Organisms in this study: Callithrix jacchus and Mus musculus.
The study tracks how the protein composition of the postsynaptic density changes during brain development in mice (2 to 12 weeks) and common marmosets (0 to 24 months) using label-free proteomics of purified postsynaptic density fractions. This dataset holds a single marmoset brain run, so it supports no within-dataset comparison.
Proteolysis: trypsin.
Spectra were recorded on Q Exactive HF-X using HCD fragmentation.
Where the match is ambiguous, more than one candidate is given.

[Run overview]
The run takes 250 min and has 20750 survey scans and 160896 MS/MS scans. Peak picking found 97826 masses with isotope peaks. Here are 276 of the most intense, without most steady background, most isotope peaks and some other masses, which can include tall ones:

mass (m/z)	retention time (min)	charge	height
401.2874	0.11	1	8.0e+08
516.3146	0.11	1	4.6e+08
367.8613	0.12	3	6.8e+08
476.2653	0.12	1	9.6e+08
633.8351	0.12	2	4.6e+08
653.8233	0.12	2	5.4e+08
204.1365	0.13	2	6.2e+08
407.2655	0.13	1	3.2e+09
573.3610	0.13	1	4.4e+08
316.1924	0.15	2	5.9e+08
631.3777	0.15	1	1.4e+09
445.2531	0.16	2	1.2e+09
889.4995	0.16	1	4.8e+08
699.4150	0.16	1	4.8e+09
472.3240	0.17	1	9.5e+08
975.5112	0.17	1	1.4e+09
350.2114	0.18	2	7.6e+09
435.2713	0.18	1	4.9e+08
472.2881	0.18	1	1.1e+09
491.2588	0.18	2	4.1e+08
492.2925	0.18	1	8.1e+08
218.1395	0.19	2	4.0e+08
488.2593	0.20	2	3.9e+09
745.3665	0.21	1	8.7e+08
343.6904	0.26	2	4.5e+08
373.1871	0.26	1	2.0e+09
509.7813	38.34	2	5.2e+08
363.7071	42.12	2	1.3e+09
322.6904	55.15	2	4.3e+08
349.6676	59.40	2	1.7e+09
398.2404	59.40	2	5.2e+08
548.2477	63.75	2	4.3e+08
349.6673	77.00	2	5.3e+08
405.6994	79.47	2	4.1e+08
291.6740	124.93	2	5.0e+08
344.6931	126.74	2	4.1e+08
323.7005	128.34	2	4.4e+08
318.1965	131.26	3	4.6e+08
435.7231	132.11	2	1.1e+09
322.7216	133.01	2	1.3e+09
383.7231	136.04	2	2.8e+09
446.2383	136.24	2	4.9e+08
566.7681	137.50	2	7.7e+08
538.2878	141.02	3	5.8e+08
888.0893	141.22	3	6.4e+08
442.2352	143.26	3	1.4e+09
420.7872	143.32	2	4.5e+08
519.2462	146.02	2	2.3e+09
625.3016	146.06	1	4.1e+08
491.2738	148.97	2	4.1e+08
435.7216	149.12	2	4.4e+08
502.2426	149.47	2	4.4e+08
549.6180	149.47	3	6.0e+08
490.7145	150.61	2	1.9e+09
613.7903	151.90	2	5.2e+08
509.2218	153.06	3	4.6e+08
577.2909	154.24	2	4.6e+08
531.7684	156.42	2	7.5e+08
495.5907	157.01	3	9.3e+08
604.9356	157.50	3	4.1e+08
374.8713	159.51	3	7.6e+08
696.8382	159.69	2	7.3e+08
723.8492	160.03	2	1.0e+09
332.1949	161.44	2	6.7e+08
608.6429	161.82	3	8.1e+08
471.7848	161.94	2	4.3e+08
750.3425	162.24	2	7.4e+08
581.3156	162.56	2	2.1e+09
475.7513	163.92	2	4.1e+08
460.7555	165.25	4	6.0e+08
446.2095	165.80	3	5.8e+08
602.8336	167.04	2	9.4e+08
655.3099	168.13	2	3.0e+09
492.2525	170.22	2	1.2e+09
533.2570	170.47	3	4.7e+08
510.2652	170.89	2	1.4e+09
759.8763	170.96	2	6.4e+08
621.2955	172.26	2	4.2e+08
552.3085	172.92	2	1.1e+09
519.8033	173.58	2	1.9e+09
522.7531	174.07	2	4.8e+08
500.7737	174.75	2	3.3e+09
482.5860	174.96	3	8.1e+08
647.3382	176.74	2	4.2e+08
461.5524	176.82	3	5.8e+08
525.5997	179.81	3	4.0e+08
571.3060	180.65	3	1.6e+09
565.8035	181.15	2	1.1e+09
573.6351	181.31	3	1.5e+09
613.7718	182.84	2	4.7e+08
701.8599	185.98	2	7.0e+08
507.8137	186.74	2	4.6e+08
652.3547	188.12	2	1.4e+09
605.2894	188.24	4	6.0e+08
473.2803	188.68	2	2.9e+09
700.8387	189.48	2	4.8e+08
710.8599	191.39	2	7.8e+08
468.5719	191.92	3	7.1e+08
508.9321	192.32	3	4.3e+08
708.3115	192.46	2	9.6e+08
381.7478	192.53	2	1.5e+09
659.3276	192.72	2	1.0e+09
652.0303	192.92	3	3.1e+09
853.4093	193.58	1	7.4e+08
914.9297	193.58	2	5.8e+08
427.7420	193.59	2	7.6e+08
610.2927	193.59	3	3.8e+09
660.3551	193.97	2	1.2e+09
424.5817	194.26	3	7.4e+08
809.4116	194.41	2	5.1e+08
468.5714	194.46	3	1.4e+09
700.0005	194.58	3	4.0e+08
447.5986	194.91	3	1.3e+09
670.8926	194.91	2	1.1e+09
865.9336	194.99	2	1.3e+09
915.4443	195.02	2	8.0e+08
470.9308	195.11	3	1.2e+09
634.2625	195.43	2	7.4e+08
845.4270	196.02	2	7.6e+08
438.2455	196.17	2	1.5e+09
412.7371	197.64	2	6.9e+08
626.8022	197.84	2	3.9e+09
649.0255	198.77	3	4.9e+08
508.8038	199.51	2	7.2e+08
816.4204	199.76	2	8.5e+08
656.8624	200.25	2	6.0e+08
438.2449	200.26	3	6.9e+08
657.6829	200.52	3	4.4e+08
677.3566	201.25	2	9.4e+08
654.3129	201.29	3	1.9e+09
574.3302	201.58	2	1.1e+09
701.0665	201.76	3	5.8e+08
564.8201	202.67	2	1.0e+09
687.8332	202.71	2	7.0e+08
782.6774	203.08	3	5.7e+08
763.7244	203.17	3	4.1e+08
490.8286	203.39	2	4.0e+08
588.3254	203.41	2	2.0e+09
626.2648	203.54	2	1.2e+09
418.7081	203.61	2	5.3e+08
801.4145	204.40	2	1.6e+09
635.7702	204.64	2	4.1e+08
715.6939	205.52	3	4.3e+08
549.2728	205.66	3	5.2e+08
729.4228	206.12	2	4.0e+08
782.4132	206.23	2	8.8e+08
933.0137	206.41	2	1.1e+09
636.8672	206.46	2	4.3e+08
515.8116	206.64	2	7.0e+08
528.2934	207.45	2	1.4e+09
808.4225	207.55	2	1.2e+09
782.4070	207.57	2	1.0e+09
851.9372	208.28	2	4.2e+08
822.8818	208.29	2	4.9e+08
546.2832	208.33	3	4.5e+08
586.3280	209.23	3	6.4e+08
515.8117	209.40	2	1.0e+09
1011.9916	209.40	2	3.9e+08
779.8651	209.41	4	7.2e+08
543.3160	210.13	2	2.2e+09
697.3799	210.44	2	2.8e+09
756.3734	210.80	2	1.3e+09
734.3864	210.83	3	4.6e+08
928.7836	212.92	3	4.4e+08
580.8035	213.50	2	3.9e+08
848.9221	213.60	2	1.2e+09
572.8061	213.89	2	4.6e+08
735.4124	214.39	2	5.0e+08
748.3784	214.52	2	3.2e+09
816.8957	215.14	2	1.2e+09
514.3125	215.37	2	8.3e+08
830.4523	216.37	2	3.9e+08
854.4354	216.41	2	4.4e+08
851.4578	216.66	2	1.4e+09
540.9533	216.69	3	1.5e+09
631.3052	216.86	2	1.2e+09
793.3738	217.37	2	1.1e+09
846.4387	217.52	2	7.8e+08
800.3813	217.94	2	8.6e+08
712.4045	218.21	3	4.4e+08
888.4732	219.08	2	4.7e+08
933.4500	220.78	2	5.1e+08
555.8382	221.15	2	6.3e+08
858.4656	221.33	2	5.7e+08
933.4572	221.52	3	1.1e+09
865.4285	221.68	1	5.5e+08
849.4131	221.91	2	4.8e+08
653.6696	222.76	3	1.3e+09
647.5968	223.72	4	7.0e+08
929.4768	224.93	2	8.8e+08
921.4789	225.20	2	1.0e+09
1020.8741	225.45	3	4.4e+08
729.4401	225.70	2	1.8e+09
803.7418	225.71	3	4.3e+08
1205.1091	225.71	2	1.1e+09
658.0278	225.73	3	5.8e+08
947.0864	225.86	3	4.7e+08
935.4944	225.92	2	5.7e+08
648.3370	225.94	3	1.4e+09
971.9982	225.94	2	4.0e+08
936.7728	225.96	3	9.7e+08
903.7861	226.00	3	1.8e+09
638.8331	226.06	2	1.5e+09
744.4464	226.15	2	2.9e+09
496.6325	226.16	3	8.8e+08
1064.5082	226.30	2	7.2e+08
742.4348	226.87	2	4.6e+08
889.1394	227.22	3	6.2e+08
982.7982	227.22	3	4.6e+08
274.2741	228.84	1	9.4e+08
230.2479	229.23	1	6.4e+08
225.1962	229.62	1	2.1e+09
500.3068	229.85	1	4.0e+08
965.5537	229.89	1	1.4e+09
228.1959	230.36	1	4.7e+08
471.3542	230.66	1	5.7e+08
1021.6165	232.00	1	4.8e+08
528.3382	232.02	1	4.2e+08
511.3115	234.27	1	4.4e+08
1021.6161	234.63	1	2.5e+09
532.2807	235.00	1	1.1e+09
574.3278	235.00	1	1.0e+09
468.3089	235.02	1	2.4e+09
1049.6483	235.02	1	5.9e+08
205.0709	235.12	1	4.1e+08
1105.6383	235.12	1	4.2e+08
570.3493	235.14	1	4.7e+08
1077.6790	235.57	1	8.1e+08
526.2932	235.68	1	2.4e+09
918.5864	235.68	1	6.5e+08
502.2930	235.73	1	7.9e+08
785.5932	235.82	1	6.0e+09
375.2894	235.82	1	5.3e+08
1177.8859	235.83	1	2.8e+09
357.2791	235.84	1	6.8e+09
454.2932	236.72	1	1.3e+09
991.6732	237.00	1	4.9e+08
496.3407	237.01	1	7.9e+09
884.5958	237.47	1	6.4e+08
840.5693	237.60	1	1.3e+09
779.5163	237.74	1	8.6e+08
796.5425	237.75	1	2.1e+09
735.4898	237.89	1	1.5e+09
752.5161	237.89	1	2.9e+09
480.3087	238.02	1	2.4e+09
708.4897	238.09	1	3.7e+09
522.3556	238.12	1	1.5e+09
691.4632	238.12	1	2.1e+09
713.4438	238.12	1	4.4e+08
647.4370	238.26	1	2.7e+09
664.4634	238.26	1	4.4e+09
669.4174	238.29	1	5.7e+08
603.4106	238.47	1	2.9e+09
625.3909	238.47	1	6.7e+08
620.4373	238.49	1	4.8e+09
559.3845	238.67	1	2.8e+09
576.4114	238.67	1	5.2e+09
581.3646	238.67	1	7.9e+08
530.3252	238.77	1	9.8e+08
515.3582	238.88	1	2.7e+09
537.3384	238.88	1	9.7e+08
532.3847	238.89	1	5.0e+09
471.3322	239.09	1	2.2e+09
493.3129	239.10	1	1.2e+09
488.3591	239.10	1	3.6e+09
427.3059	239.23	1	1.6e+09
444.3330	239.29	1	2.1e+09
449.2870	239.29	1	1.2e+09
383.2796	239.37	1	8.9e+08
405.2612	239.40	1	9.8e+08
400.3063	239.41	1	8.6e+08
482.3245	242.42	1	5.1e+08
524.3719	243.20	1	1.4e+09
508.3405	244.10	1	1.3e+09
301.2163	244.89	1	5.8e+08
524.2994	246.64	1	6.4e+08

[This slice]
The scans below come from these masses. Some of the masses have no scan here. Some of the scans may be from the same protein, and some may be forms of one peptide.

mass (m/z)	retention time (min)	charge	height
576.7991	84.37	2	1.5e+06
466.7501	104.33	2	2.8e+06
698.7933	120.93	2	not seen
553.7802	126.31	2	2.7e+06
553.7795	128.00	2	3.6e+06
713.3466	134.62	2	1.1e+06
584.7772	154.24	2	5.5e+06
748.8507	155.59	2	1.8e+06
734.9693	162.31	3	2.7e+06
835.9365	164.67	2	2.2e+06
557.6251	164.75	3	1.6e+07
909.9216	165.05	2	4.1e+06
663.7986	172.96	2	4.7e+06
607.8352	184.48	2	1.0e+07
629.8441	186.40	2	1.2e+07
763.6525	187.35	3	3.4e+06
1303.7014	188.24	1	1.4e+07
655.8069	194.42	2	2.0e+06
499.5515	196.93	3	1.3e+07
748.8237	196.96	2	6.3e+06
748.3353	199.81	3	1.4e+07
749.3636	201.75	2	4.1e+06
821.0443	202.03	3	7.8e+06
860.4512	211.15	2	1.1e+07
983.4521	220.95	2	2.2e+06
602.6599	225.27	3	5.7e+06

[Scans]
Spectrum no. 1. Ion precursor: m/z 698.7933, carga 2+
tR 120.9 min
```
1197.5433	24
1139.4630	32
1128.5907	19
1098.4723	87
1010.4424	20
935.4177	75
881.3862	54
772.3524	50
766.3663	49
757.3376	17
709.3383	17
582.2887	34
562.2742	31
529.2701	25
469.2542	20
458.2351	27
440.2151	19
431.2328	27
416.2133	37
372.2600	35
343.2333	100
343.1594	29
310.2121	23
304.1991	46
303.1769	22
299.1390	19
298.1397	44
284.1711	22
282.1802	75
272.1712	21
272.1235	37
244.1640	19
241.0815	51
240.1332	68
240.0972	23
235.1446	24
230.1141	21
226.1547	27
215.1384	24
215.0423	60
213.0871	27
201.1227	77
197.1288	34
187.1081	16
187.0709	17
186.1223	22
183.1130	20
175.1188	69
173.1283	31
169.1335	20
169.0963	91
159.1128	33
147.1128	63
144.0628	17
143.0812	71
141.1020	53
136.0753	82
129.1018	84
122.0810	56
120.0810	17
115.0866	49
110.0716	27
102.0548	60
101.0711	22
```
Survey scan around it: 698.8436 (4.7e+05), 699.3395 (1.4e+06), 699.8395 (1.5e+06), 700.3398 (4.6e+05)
Peak assignments:
101.07: a1+
102.05: imm E
120.08: imm F
175.12: y1+
230.11: a2+
240.10: b2-H2O+
241.08: b2-NH3+
303.18: y2+
431.23: y3+
562.27: y4+
709.34: y5+
766.37: y6+
881.39: y7+
1010.44: y8+
1139.46: y9+
Rank 1: QEEEN(+0.98)GFMQQR
Confidence in the match: high
Alternatives: none found
Source protein: Protein piccolo (PCLO, F7GR19)

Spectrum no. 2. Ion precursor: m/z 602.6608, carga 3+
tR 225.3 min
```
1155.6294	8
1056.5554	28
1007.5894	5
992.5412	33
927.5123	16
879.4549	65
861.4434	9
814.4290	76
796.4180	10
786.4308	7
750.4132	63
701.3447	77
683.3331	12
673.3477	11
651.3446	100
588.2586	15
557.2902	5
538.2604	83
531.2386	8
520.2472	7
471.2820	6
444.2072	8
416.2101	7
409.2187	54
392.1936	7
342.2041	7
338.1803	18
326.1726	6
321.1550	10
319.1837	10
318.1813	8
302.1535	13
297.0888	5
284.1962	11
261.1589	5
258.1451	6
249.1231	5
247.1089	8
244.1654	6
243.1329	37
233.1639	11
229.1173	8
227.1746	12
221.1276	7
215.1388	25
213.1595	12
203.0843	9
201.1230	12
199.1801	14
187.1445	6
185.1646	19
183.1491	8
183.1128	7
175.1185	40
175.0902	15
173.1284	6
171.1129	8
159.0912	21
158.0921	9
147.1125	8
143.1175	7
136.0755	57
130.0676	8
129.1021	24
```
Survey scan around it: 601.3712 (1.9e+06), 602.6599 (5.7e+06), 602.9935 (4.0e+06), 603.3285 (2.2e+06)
Peak assignments:
136.08: imm Y
143.12: int GI-CO
158.09: y1-NH3+
171.11: int GI
175.12: y1+
185.16: int VL-CO
199.18: int II-CO
201.12: int EV-CO
213.16: int VL
215.14: int LE-CO
227.17: int II
229.12: int EV
243.13: int LE
258.15: b2+
284.20: int GII
321.16: y2-NH3+
326.17: y5++
338.18: y2+
342.20: int LEV
392.19: y3-NH3+
409.22: y3+
416.21: b4+
520.25: y4-H2O+
531.24: b5+
538.26: y4+
588.26: b6+
651.34: y5+
673.35: a7+
683.33: b7-H2O+
701.34: b7+
750.41: y6+
786.43: a8+
796.42: b8-H2O+
814.43: b8+
861.44: y7-H2O+
879.45: y7+
927.51: b9+
992.54: y8+
1056.56: b10+
1155.63: b11+
Rank 1: KETGN(+0.98)GIILEVLEAYR
Confidence in the match: fairly high
Alternatives: none found
Source protein: Protein piccolo (PCLO, F7GR19)

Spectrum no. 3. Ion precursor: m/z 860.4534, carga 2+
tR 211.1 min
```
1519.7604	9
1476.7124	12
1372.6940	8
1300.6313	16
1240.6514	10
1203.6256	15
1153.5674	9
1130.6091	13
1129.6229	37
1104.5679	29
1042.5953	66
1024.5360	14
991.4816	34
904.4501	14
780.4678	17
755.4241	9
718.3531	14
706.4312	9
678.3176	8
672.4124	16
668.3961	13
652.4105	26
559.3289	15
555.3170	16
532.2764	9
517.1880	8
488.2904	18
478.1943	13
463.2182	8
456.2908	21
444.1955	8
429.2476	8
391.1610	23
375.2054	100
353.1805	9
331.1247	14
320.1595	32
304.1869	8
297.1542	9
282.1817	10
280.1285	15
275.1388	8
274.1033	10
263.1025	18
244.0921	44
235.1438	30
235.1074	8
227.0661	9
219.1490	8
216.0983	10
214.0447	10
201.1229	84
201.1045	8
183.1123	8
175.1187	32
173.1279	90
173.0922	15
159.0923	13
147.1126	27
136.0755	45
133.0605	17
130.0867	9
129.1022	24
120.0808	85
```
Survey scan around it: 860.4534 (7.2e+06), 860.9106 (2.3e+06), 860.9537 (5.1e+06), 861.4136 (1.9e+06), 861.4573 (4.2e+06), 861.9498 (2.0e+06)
Peak assignments:
120.08: imm F
129.10: y1-H2O+
130.09: y1-NH3+
147.11: y1+
173.13: a2+
183.11: b2-H2O+
201.12: b2+
216.10: int QS
235.11: int FD-CO
244.09: int DQ
263.10: int FD
282.18: int ALP
331.12: int DQS
375.21: y3+
391.16: int FDQ
463.22: b4+
478.19: int FDQS
488.29: y4+
555.32: int PSSVIA
559.33: y5+
672.41: y6+
678.32: b6+
1042.60: y10+
1129.62: y11+
1240.65: y12-NH3+
1372.69: y13+
1519.76: y14+
Rank 1: TVFDQSPSSVIALPMK
Confidence in the match: high
Alternatives: none found
Source protein: Protein piccolo (PCLO, F7GR19)

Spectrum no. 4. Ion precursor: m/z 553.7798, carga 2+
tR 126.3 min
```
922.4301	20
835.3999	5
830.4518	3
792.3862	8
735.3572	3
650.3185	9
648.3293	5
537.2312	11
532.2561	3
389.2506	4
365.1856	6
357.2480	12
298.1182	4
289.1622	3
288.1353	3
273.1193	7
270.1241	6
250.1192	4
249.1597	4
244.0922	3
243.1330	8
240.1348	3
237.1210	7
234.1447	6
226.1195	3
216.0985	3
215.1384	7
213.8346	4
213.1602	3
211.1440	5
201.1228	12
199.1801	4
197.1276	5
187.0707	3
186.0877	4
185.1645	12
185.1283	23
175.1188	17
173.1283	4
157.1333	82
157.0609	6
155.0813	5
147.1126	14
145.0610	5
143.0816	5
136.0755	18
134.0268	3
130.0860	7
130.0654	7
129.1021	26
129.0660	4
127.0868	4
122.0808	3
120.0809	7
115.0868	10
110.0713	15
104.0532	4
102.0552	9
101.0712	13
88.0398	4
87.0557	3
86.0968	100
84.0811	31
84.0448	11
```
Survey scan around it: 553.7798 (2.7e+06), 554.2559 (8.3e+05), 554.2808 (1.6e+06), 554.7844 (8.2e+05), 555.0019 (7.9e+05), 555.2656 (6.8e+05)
Peak assignments:
84.04: imm Q-NH3
84.08: imm K-NH3
86.10: imm L/I
88.04: imm D
101.07: imm Q
104.05: imm M
129.10: y1-H2O+
130.09: y1-NH3+
145.06: int SG
147.11: y1+
157.13: a2+
173.13: int IS-CO
185.13: b2+
186.09: int GQ
201.12: int IS
234.14: y2+
273.12: int SGQ
365.19: y3+
537.23: y5+
650.32: y6+
835.40: y8+
922.43: y9+
Rank 1: AISGQLGDMSK
Confidence in the match: high
Alternatives: none found
Source protein: Protein piccolo (PCLO, F7GR19)

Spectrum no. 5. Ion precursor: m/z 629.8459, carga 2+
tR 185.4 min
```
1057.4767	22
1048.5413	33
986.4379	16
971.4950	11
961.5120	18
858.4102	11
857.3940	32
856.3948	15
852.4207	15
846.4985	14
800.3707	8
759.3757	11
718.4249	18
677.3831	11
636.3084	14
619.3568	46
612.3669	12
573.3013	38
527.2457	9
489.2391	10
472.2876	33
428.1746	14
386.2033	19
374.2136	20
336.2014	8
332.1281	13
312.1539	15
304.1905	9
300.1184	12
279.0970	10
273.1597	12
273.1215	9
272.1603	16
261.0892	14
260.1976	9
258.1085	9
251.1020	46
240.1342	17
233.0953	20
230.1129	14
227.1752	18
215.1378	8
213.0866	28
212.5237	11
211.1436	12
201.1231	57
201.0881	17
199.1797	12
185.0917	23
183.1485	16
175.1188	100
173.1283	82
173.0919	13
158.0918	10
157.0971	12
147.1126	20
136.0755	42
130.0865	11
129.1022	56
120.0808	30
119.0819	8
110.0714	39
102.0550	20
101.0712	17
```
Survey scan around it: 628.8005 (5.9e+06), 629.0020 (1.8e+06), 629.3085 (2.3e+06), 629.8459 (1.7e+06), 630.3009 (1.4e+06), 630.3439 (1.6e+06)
Peak assignments:
101.07: imm Q
120.08: imm F
158.09: y1-NH3+
175.12: y1+
183.15: a2+
211.14: b2+
300.12: int PSD
428.17: int PSDQ
472.29: y4+
527.25: int PSDQV
573.30: y10++
619.36: y5+
718.42: y6+
961.51: y8+
1048.54: y9+
Rank 1: IPSDQVFPTVR
Confidence in the match: high
Alternatives: none found
Source protein: Protein piccolo (PCLO, F7GR19)
Likely also present: SLAEGYFDAAGR/2 at m/z 628.80, with b2+ 201.12, b3+ 272.16, y4+ 374.21, y5+ 489.24, y6+ 636.31, y8+ 856.39

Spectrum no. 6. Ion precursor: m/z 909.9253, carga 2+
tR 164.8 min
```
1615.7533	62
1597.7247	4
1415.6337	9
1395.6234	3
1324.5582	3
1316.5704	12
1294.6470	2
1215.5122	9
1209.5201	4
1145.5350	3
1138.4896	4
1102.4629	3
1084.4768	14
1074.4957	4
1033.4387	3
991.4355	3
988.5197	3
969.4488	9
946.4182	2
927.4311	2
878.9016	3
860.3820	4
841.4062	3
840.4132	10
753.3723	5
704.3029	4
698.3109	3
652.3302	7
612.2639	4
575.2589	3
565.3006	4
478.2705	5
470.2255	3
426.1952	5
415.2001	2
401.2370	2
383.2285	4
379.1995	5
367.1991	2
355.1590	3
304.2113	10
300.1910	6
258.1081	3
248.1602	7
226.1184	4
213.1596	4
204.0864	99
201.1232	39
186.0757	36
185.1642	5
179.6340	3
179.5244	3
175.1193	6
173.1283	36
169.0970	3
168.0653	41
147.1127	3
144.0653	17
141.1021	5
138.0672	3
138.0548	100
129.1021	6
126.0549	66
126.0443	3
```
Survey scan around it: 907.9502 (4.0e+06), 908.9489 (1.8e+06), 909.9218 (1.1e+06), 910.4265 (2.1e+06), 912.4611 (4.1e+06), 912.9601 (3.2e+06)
Peak assignments:
129.10: y1-H2O+
138.05: ox HexNAc fragment
144.07: ox HexNAc fragment
147.11: y1+
168.07: ox HexNAc-2H2O
173.13: a2+
186.08: ox HexNAc-H2O
201.12: b2+
204.09: ox HexNAc
248.16: y2+
300.19: b3+
379.20: y3+
383.23: b4-H2O+
401.24: b4+
478.27: y4+
565.30: y5+
652.33: y6+
753.37: y7+
840.41: y8+
946.42: b9-H2O+
969.45: y9+
1033.44: b10-H2O+
1084.48: y10+
1138.49: b11+
1215.51: y11+
1316.57: y12+
1415.63: y13+
1615.75: Y0+
Rank 1: TVVTMDESTSSVMTK, carrying O-linked sugar of composition HexNAc1 (+203.079 Da) at an undetermined site
Confidence in the match: fairly high
Alternatives: none found
Source protein: Protein piccolo (PCLO, F7GR19)

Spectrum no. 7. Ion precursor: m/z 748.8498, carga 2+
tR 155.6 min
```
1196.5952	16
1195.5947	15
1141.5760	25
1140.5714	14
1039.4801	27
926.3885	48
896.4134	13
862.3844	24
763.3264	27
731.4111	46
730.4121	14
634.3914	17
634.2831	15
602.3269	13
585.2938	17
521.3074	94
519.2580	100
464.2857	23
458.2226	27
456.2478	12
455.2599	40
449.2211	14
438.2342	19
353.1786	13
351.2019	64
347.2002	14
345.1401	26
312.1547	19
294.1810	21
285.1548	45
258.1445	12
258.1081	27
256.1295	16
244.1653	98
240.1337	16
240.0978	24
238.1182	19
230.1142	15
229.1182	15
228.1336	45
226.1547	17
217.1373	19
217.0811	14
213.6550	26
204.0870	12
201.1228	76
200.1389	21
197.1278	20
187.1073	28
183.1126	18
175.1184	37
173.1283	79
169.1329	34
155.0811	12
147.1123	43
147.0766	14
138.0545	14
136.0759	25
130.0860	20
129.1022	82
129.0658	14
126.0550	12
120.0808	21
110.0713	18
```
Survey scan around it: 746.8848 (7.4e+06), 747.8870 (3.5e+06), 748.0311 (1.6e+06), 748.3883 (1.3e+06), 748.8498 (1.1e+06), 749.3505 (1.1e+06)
Peak assignments:
129.10: y1-H2O+
130.09: y1-NH3+
136.08: imm Y
147.11: y1+
173.13: a2+
183.11: b2-H2O+
201.12: b2+
258.14: y2-NH3+
312.15: b3-H2O+
345.14: int SEQ
455.26: y4-CH4SO+
458.22: b4+
519.26: y4+
634.28: y5+
763.33: y6+
926.39: y7+
1039.48: y8+
Rank 1: LSEQLYEDPM(+15.99)QK
Confidence in the match: high
Alternatives: none found
Source protein: Protein piccolo (PCLO, F7GR19)

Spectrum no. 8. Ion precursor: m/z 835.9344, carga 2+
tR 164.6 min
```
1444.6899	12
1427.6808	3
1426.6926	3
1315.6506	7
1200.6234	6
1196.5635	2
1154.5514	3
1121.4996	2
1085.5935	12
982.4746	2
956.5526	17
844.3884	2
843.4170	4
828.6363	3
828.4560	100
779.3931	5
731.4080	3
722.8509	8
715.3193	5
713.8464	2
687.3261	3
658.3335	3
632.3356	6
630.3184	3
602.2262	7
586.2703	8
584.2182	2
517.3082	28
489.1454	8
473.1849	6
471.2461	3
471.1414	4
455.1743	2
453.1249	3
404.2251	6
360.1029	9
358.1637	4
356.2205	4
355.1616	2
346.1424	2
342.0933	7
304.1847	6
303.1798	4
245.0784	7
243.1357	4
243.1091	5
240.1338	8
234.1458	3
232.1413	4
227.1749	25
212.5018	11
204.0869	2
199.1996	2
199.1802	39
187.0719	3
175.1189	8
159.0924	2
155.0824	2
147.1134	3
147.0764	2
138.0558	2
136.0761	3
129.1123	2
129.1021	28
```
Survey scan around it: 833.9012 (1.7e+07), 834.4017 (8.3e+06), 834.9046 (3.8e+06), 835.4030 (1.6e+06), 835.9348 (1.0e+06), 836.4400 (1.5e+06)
Peak assignments:
129.11: imm R
175.12: y1+
199.18: a2+
227.17: b2+
232.14: y2+
243.14: int IE
245.08: int ED
303.18: y3+
342.09: int EDD-H2O
356.22: b3+
358.16: int IED
360.10: int EDD
404.23: y4+
471.25: b4+
473.18: int IEDD
489.15: int EDDE
517.31: y5+
586.27: b5+
632.34: y6+
658.33: y12++
713.85: y13-H2O++
715.32: b6+
722.85: y13++
731.41: y7+
779.39: y14++
828.46: y8+
843.42: b7+
956.55: y9+
1085.59: y10+
1154.55: b10+
1200.62: y11+
1315.65: y12+
1426.69: y13-H2O+
1427.68: y13-NH3+
1444.69: y13+
Rank 1: IIEDDEKPVDLTAGR
Confidence in the match: high
Alternatives: none found
Source protein: Protein piccolo (PCLO, F7GR19)

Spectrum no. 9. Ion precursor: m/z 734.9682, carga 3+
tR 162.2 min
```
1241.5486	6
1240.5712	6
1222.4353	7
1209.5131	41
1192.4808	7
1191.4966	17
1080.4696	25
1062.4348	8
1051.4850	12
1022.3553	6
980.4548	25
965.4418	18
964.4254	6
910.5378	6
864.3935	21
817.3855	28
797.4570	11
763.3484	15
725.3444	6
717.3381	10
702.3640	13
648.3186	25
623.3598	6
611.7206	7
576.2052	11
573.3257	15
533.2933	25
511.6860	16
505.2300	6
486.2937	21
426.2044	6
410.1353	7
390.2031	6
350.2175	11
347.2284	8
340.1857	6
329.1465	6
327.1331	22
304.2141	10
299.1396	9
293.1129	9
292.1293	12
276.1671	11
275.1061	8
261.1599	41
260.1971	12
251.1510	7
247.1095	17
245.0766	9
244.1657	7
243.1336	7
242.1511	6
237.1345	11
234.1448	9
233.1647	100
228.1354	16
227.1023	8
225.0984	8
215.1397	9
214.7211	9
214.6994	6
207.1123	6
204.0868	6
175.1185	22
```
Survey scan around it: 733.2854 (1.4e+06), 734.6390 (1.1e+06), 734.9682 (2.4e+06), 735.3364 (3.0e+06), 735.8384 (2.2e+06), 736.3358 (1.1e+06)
Peak assignments:
225.10: b2+
260.20: y2+
340.19: int PEL
486.29: y4+
511.69: b8++
573.33: y5+
576.21: b9++
611.72: b10++
702.36: y6+
817.39: y7+
980.45: y8+
1022.36: b8+
1051.49: y9+
1222.44: b10+
Rank 1: HSWHDEDDEAYDESPELK as its M+1 isotope
Confidence in the match: high
Alternatives: none found
Source protein: Protein piccolo (PCLO, F7GR19)

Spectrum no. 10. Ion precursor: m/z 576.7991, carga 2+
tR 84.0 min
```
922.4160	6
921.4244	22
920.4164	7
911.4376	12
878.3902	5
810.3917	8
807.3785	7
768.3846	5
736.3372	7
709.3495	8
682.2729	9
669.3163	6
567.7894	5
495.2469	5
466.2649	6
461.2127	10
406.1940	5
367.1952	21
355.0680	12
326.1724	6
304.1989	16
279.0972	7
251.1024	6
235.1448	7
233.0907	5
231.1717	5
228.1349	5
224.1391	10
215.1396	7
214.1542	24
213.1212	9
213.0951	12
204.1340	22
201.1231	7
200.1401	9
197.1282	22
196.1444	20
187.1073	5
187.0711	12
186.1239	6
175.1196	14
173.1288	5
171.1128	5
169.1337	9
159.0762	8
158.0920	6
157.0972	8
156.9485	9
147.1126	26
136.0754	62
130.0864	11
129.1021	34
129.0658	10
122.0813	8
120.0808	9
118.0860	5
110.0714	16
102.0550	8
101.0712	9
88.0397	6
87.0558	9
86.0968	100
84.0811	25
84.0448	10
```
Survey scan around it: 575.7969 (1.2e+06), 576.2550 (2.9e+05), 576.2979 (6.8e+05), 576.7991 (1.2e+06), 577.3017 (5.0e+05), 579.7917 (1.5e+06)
Peak assignments:
84.04: imm E-H2O
84.08: imm K-NH3
86.10: imm L/I
87.06: imm N
101.07: a1+
102.06: imm E
129.10: y1-H2O+
130.09: y1-NH3+
136.08: imm Y
147.11: y1+
186.12: y2-H2O+
187.11: y2-NH3+
197.13: int IT-H2O
204.13: y2+
214.15: a2+
215.14: int IT
224.14: b2-H2O+
326.17: b3-NH3+
367.20: y3+
466.26: y4+
567.79: precursor-H2O++
669.32: b6-H2O+
709.35: y6+
768.38: b7-H2O+
810.39: y7+
911.44: y8+
Rank 1: QITTNEVYGK
Confidence in the match: high
Alternatives: none found
Source protein: Protein piccolo (PCLO, F7GR19)

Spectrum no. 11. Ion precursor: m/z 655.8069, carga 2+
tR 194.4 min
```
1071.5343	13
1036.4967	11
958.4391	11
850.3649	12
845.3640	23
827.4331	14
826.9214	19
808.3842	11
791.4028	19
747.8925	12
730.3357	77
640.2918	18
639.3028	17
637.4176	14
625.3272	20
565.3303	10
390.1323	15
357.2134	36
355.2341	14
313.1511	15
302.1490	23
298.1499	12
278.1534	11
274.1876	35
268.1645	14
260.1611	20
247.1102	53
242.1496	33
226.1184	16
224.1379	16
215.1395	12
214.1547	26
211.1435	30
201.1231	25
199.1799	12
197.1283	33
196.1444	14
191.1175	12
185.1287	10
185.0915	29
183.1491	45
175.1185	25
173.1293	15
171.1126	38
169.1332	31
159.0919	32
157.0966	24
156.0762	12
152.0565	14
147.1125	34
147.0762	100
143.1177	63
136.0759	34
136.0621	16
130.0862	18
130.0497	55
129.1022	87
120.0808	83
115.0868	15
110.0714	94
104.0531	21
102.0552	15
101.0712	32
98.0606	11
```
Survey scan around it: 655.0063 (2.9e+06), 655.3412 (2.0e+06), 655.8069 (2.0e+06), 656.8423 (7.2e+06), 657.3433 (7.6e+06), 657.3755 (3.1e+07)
Peak assignments:
104.05: imm M
129.10: y1-H2O+
130.09: y1-NH3+
147.11: y1+
247.11: a2+
390.13: b3+
808.38: y8+
1036.50: y10+
Rank 1: C(+58.01)IDLSASAMDVK
Confidence in the match: fairly high
Alternatives: none found
Source protein: Protein piccolo (PCLO, F7GR19)

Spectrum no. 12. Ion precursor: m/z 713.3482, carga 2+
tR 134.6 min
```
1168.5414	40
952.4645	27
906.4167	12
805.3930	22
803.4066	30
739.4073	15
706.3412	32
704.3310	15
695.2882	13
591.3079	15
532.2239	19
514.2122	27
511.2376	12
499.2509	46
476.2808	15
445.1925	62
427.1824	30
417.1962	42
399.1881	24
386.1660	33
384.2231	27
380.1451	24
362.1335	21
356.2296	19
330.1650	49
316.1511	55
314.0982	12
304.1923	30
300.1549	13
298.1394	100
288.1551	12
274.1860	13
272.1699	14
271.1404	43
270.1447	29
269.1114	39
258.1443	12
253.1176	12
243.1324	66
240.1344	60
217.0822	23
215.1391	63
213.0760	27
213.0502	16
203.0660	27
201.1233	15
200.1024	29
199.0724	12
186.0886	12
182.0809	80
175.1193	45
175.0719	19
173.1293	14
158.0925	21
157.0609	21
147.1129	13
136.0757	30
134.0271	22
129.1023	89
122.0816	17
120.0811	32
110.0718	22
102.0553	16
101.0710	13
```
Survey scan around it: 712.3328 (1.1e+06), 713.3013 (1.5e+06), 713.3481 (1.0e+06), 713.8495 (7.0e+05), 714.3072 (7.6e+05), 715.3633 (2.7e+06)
Peak assignments:
102.06: a1+
120.08: imm F
158.09: y1-NH3+
175.12: y1+
240.13: b2-H2O+
258.14: b2+
476.28: y4+
591.31: y5+
704.33: precursor-H2O++
706.34: y6+
805.39: y7+
952.46: y8+
1168.54: y10+
Rank 1: EKSEFVDDVTTR
Confidence in the match: high
Alternatives: none found
Source protein: Protein piccolo (PCLO, F7GR19)

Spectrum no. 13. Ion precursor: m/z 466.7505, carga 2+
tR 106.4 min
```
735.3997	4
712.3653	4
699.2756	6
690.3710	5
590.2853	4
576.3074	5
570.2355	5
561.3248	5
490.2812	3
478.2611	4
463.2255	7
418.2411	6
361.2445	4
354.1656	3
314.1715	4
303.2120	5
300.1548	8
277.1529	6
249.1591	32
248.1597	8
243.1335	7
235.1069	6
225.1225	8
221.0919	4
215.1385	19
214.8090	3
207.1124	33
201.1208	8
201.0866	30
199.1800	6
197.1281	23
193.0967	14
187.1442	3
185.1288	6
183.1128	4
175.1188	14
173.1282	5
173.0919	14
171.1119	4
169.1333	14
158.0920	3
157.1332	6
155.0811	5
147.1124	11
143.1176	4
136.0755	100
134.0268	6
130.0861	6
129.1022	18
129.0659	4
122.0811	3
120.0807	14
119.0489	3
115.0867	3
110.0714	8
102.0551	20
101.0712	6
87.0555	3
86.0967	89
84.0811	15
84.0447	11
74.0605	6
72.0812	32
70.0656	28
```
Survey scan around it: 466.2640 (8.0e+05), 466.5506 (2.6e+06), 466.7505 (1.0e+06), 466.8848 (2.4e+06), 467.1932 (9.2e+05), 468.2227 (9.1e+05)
Peak assignments:
74.06: imm T
84.04: imm E-H2O
84.08: imm K-NH3
86.10: imm L/I
102.06: a1+
129.10: y1-H2O+
130.09: y1-NH3+
147.11: y1+
215.14: a2+
225.12: b2-H2O+
243.13: b2+
248.16: y2+
314.17: int LEA
354.17: b3-H2O+
361.24: y3+
490.28: y4+
561.32: y5+
690.37: y6+
Rank 1: ELEAELTK
Confidence in the match: high
Alternatives: none found
Source protein: Protein piccolo (PCLO, F7GR19)

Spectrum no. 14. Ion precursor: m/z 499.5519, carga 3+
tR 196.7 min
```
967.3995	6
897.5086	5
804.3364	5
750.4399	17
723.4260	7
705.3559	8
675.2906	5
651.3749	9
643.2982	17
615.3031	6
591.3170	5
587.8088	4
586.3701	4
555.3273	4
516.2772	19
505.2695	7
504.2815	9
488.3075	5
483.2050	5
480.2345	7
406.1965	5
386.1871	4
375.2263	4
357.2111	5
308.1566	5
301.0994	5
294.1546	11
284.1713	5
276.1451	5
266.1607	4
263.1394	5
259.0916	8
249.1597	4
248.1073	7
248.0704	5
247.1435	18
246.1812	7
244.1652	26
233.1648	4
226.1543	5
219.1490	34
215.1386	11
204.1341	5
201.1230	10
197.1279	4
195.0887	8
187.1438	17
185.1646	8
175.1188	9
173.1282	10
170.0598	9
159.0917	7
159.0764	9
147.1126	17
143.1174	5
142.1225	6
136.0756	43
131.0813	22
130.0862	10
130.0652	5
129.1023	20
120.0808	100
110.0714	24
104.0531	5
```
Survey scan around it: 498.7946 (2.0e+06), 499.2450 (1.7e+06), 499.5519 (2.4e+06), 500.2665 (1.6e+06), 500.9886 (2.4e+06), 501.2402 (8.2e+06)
Peak assignments:
104.05: imm M
110.07: imm H
129.10: y1-H2O+
130.09: y1-NH3+
131.08: a2+
136.08: imm Y
147.11: y1+
159.08: b2+
266.16: y2-H2O+
284.17: y2+
406.20: int EIY
675.29: y5+
804.34: y6+
967.40: y7+
Rank 1: SAEEIYEEMMHK
Confidence in the match: high
Alternatives: none found
Source protein: Protein piccolo (PCLO, F7GR19)

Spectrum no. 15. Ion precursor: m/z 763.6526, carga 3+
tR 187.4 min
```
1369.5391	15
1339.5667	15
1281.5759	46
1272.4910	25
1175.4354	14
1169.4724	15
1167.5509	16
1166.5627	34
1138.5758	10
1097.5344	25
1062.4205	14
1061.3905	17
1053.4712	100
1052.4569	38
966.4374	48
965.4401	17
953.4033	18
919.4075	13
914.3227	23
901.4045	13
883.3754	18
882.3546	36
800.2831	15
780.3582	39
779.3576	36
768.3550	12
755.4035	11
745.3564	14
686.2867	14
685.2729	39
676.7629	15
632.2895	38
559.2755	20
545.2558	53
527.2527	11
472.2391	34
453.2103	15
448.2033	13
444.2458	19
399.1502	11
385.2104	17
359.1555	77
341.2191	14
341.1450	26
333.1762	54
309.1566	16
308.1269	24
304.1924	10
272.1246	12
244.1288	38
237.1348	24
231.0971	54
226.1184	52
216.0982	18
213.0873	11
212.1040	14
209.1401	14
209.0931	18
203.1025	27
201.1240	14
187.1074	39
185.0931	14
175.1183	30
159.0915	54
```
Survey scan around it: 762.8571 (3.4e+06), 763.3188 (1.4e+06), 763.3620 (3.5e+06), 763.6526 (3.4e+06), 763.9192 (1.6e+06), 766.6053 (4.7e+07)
Peak assignments:
203.10: a2+
213.09: b2-H2O+
231.10: b2+
308.13: y2+
309.16: int PPN
559.28: b5+
676.76: y11-NH3++
685.27: y11++
800.28: y6+
914.32: y7+
919.41: b9+
1061.39: y8+
1175.44: y9+
1272.49: y10+
1369.54: y11+
Rank 1: TELNTGSTDPPNFNTC(+58.01)TEC(+58.01)K as its M+1 isotope
Confidence in the match: fairly high
Alternatives: none found
Source protein: Protein piccolo (PCLO, F7GR19)

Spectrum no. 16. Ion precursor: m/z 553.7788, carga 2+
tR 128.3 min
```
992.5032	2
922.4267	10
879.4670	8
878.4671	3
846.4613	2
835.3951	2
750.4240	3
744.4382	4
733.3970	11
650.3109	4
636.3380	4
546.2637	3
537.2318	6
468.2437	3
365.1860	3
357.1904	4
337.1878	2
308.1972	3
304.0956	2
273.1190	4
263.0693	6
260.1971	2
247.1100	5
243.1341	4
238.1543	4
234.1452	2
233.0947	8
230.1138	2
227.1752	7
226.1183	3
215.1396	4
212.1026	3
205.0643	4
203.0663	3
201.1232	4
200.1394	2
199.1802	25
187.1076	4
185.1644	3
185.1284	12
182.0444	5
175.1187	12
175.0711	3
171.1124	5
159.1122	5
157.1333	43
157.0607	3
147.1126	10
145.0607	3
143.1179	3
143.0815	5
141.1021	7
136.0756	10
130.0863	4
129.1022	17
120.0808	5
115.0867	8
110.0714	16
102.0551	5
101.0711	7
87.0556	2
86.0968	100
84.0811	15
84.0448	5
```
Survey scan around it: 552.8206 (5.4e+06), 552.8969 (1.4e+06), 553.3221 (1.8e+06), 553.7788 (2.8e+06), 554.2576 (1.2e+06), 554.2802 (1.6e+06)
The same precursor as scan 4, but 2 min later. Shared peaks include that scan's b2+, y1+, y2+, y3+, y5+, y6+, y8+ and y9+.
Peak assignments:
84.04: imm Q-NH3
84.08: imm K-NH3
86.10: imm L/I
101.07: imm Q
129.10: y1-H2O+
130.09: y1-NH3+
143.12: int LG-CO
145.06: int SG
147.11: y1+
157.13: a2+
171.11: int LG
185.13: b2+
201.12: int IS
234.15: y2+
273.12: int SGQ
304.10: int GDM
365.19: y3+
537.23: y5+
650.31: y6+
835.40: y8+
922.43: y9+
Rank 1: AISGQLGDMSK
Confidence in the match: high
Alternatives: none found
Source protein: Protein piccolo (PCLO, F7GR19)

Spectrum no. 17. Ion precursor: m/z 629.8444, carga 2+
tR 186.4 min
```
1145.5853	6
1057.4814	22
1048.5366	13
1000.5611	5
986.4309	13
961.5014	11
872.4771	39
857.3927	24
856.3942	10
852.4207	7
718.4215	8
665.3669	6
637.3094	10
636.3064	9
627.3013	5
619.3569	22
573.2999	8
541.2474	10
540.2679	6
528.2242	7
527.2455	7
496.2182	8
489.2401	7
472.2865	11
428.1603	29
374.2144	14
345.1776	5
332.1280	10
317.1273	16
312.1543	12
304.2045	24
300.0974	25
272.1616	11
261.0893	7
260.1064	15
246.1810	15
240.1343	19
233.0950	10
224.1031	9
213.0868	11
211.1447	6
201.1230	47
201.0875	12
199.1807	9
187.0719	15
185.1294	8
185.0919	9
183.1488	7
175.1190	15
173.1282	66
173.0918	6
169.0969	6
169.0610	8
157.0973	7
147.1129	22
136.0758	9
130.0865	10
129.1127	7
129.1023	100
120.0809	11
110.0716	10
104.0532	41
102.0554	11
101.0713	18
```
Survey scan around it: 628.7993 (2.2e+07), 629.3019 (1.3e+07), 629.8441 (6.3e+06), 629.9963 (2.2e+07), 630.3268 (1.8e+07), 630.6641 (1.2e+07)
The same precursor as scan 5. Recurring here: scan 5's b2+, y1+, y4+, y5+, y6+, y8+, y9+ and y10++.
Peak assignments:
101.07: imm Q
120.08: imm F
129.11: imm R
175.12: y1+
183.15: a2+
211.14: b2+
472.29: y4+
573.30: y10++
619.36: y5+
718.42: y6+
961.50: y8+
1048.54: y9+
1145.59: y10+
Rank 1: IPSDQVFPTVR
Confidence in the match: fairly high
Alternatives: none found
Source protein: Protein piccolo (PCLO, F7GR19)
Likely also present: SLAEGYFDAAGR/2 at m/z 628.80, with b2+ 201.12, b3+ 272.16, y4+ 374.21, y5+ 489.24, y6+ 636.31, y8+ 856.39

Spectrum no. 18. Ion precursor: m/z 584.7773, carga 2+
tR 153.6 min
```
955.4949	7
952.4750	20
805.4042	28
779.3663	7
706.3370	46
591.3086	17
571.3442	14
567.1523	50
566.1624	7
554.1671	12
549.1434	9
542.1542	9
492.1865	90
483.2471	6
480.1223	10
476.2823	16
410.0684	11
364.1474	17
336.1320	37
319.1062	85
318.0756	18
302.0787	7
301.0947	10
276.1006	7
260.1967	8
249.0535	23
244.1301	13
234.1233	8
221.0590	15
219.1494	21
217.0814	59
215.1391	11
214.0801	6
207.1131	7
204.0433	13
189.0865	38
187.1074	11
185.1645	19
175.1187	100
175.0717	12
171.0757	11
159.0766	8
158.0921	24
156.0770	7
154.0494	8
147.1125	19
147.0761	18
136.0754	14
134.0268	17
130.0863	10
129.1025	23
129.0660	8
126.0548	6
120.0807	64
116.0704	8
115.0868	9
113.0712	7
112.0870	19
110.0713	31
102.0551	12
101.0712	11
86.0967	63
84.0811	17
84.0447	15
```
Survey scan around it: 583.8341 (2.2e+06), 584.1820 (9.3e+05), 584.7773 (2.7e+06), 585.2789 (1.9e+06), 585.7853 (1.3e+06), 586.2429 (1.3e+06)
Compared with scan 12, this peptide measures about 257.14 Da lighter. The peaks in common include that scan's y1+, y4+, y5+, y6+, y7+ and y8+.
Peak assignments:
84.04: imm E-H2O
102.06: imm E
112.09: imm R-NH3
120.08: imm F
158.09: y1-NH3+
175.12: y1+
189.09: a2+
217.08: b2+
364.15: b3+
476.28: y4+
591.31: y5+
706.34: y6+
805.40: y7+
952.48: y8+
Rank 1: SEFVDDVTTR
Confidence in the match: high
Alternatives: none found
Source protein: Protein piccolo (PCLO, F7GR19)

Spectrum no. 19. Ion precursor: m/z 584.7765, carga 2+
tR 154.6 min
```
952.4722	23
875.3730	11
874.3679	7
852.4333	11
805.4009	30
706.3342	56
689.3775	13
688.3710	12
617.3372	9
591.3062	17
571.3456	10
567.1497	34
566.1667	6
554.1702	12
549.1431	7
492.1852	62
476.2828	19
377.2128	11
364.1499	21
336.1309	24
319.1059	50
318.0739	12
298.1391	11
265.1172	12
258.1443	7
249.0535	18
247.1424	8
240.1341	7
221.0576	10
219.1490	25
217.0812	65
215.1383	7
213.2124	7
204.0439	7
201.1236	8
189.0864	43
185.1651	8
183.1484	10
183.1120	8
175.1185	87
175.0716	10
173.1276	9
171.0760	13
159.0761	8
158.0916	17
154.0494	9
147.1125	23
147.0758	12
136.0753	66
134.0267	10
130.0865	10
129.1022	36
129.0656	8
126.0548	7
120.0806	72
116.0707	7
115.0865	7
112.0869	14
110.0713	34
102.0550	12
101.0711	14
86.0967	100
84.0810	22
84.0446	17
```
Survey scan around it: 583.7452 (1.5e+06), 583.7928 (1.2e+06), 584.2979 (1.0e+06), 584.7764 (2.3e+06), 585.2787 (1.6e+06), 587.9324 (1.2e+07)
Same precursor as scan 18. Shared peaks include scan 18's b2+, b3+, y1+, y4+, y5+, y6+, y7+ and y8+.
Peak assignments:
84.04: imm E-H2O
102.06: imm E
112.09: imm R-NH3
120.08: imm F
158.09: y1-NH3+
175.12: y1+
189.09: a2+
217.08: b2+
364.15: b3+
377.21: y3+
476.28: y4+
591.31: y5+
706.33: y6+
805.40: y7+
875.37: b8-H2O+
952.47: y8+
Rank 1: SEFVDDVTTR
Confidence in the match: high
Alternatives: none found
Source protein: Protein piccolo (PCLO, F7GR19)

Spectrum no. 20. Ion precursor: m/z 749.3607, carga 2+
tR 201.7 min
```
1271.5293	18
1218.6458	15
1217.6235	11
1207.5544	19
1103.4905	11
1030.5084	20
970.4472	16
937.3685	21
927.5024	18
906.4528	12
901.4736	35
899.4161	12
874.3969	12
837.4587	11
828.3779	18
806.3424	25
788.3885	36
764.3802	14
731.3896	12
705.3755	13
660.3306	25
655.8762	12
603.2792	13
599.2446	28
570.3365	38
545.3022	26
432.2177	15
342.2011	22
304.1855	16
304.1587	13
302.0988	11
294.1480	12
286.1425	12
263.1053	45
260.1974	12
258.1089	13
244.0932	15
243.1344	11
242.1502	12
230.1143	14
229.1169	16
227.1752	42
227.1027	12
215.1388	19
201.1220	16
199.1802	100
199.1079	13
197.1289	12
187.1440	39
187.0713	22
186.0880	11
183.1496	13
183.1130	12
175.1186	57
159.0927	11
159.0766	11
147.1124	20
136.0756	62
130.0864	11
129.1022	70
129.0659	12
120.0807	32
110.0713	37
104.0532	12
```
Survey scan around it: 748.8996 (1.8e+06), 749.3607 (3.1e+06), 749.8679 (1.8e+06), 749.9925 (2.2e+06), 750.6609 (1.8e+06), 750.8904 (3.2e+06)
Peak assignments:
104.05: imm M
129.10: y1-H2O+
130.09: y1-NH3+
136.08: imm Y
147.11: y1+
199.18: a2+
227.18: b2+
258.11: int ADA
294.15: y2+
302.10: int DAD
342.20: b3+
764.38: y6-CH4SO+
828.38: y6+
899.42: y7+
906.45: y8-CH4SO+
970.45: y8+
1271.53: y11+
Rank 1: LLDADAAYEELM(+15.99)K
Confidence in the match: high
Alternatives: none found
Source protein: Protein piccolo (PCLO, F7GR19)

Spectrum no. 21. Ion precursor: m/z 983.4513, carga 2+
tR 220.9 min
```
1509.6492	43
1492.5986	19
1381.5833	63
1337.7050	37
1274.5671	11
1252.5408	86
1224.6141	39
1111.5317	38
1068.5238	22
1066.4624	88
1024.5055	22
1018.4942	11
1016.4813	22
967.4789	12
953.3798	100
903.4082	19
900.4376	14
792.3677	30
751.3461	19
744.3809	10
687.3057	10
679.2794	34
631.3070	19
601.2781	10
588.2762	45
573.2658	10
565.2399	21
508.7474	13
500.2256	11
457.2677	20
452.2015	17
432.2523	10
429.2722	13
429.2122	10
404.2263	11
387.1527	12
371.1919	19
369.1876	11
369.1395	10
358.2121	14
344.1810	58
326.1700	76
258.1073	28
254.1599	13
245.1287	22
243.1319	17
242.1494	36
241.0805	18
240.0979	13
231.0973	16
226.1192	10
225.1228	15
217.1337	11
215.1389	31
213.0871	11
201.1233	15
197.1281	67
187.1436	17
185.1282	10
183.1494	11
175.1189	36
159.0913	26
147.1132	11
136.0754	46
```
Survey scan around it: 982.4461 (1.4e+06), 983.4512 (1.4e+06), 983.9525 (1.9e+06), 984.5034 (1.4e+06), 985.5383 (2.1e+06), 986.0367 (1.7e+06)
Peak assignments:
159.09: imm W
175.12: y1+
187.14: a2+
197.13: b2-H2O+
213.09: int TE-H2O
215.14: b2+
225.12: int EI-H2O
231.10: int TE
240.10: int QE-H2O
242.15: int IQ
243.13: int EI
258.11: int QE
326.17: b3-H2O+
344.18: b3+
371.19: int EIQ
404.23: y3+
429.21: int EWL
429.27: a4+
457.27: b4+
565.24: y4+
679.28: y5+
792.37: y6+
900.44: b7+
953.38: y7+
1066.46: y8+
1252.54: y9+
1381.58: y10+
1492.60: y11-NH3+
1509.65: y11+
Rank 1: LTEIQEWLC(+58.01)LNC(+58.01)QTR
Confidence in the match: high
Alternatives: none found
Source protein: Protein piccolo (PCLO, F7GR19)

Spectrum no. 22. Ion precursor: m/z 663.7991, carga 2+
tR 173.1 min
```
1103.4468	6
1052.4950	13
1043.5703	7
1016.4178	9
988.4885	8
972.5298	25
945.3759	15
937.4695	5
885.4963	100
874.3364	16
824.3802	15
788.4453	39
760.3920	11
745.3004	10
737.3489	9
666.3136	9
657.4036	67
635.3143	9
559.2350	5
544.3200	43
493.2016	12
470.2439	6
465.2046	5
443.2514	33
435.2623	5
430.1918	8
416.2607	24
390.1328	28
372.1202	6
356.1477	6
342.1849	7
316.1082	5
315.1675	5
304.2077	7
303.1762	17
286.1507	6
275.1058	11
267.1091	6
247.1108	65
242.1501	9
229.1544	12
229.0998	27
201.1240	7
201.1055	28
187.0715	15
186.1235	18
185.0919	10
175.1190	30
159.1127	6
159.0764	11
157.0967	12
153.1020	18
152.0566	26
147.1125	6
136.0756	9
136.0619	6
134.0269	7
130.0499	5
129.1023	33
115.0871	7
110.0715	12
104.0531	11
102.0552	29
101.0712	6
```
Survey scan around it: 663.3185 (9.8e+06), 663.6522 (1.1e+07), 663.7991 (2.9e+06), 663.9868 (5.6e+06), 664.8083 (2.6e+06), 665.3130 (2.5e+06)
Relative to scan 11, this peptide measures about 15.98 Da heavier. Recurring here: scan 11's b3+ and y1+. Shifted by that mass: that scan's y8+ to 824.38, y10+ to 1052.50.
Peak assignments:
104.05: imm M
129.10: y1-H2O+
134.03: a1+
147.11: y1+
229.15: y2-NH3+
247.11: a2+
275.11: b2+
372.12: b3-H2O+
390.13: b3+
666.31: y6+
737.35: y7+
824.38: y8+
937.47: y9+
988.49: y10-CH4SO+
1052.50: y10+
Rank 1: C(+58.01)IDLSASAM(+15.99)DVK
Confidence in the match: high
Alternatives: none found
Source protein: Protein piccolo (PCLO, F7GR19)
Likely also present: GKEDEGEEAASPMLQIQR/3 at m/z 663.32, with y1+ 175.12, b2+ 186.12, y2+ 303.18, b3+ 315.17, y3+ 416.26, b4+ 430.19, y4+ 544.32, b5+ 559.24, y5+ 657.40, b7+ 745.30, y6+ 788.45, b8+ 874.34, y7+ 885.50, b9+ 945.38, y8+ 972.53, b10+ 1016.42, y9+ 1043.57, b11+ 1103.45

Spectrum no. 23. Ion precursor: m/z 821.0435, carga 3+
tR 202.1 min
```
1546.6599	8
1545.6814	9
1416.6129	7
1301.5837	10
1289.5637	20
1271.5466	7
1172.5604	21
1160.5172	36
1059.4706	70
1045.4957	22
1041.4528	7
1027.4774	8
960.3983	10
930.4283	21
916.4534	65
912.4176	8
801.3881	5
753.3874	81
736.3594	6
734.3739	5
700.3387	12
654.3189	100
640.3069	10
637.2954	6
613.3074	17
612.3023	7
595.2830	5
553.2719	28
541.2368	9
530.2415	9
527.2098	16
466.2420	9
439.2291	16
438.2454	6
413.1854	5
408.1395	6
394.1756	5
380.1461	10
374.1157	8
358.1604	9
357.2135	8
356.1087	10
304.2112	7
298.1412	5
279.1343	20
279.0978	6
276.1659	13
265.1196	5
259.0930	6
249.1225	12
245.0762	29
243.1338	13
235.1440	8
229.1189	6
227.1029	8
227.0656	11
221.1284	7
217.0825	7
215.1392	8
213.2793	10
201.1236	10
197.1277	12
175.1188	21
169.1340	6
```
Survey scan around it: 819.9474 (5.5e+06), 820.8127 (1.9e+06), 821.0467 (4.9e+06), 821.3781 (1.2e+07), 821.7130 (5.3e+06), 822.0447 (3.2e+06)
Peak assignments:
175.12: y1+
201.12: b2+
215.14: int EI-CO
217.08: int ED-CO
227.07: int ED-H2O
243.13: int EI
245.08: int ED
259.09: int EE
265.12: int YT
276.17: y2+
356.11: int EDE-H2O
358.16: int IED
374.12: int EDE
408.14: int DEY
438.25: a4+
439.23: y3+
466.24: b4+
530.24: b9++
553.27: y4+
613.31: b5+
637.30: y5-NH3+
654.32: y5+
700.34: b6+
736.36: y6-NH3+
753.39: y6+
801.39: b7+
912.42: b8-H2O+
916.45: y7+
930.43: b8+
1027.48: y8-H2O+
1041.45: b9-H2O+
1045.50: y8+
1059.47: b9+
1160.52: y9+
1172.56: b10+
1271.55: y10-H2O+
1289.56: y10+
1416.61: b12+
1545.68: b13+
Rank 1: VTQHFSTEEIEDEYVTNYTR
Confidence in the match: high
Alternatives: none found
Source protein: Protein piccolo (PCLO, F7GR19)

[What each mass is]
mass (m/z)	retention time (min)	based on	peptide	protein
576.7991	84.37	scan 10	QITTNEVYGK	PCLO
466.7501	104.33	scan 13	ELEAELTK	PCLO
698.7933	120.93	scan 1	QEEEN(+0.98)GFMQQR	PCLO
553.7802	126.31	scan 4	AISGQLGDMSK	PCLO
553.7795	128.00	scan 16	AISGQLGDMSK	PCLO
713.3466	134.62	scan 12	EKSEFVDDVTTR	PCLO
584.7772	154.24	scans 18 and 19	SEFVDDVTTR	PCLO
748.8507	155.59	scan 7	LSEQLYEDPM(+15.99)QK	PCLO
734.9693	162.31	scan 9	HSWHDEDDEAYDESPELK as its M+1 isotope	PCLO
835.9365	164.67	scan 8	IIEDDEKPVDLTAGR	PCLO
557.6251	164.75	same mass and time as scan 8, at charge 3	IIEDDEKPVDLTAGR	PCLO
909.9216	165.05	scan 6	TVVTMDESTSSVMTK + O-linked sugar of composition HexNAc1 (+203.079 Da) (site open)	PCLO
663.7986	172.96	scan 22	C(+58.01)IDLSASAM(+15.99)DVK	PCLO
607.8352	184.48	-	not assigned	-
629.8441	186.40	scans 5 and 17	IPSDQVFPTVR	PCLO
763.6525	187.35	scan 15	TELNTGSTDPPNFNTC(+58.01)TEC(+58.01)K as its M+1 isotope	PCLO
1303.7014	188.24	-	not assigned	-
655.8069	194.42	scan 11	C(+58.01)IDLSASAMDVK	PCLO
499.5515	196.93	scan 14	SAEEIYEEMMHK	PCLO
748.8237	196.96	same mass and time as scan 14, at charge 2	SAEEIYEEMMHK	PCLO
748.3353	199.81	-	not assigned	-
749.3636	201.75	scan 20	LLDADAAYEELM(+15.99)K	PCLO
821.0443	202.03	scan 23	VTQHFSTEEIEDEYVTNYTR	PCLO
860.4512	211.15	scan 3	TVFDQSPSSVIALPMK	PCLO
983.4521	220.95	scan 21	LTEIQEWLC(+58.01)LNC(+58.01)QTR	PCLO
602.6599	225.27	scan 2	KETGN(+0.98)GIILEVLEAYR	PCLO

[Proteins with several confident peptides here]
- Scans 1, 2, 3, 4, 5, 6, 7, 8, 9, 10, 11, 12, 13, 14, 15, 16, 17, 18, 19, 20, 21, 22 and 23: 19 peptides of Protein piccolo (PCLO, F7GR19). These scans cover residues 1034-1053, 1068-1082, 1084-1094, 1465-1476, 1597-1614, 1883-1894, 1947-1957, 1965-1976, 2028-2040, 2102-2121, 2275-2290, 2294-2301, 2307-2322, 2713-2724, 2726-2735, 2807-2817 and 2877-2906 of its 5187 residues.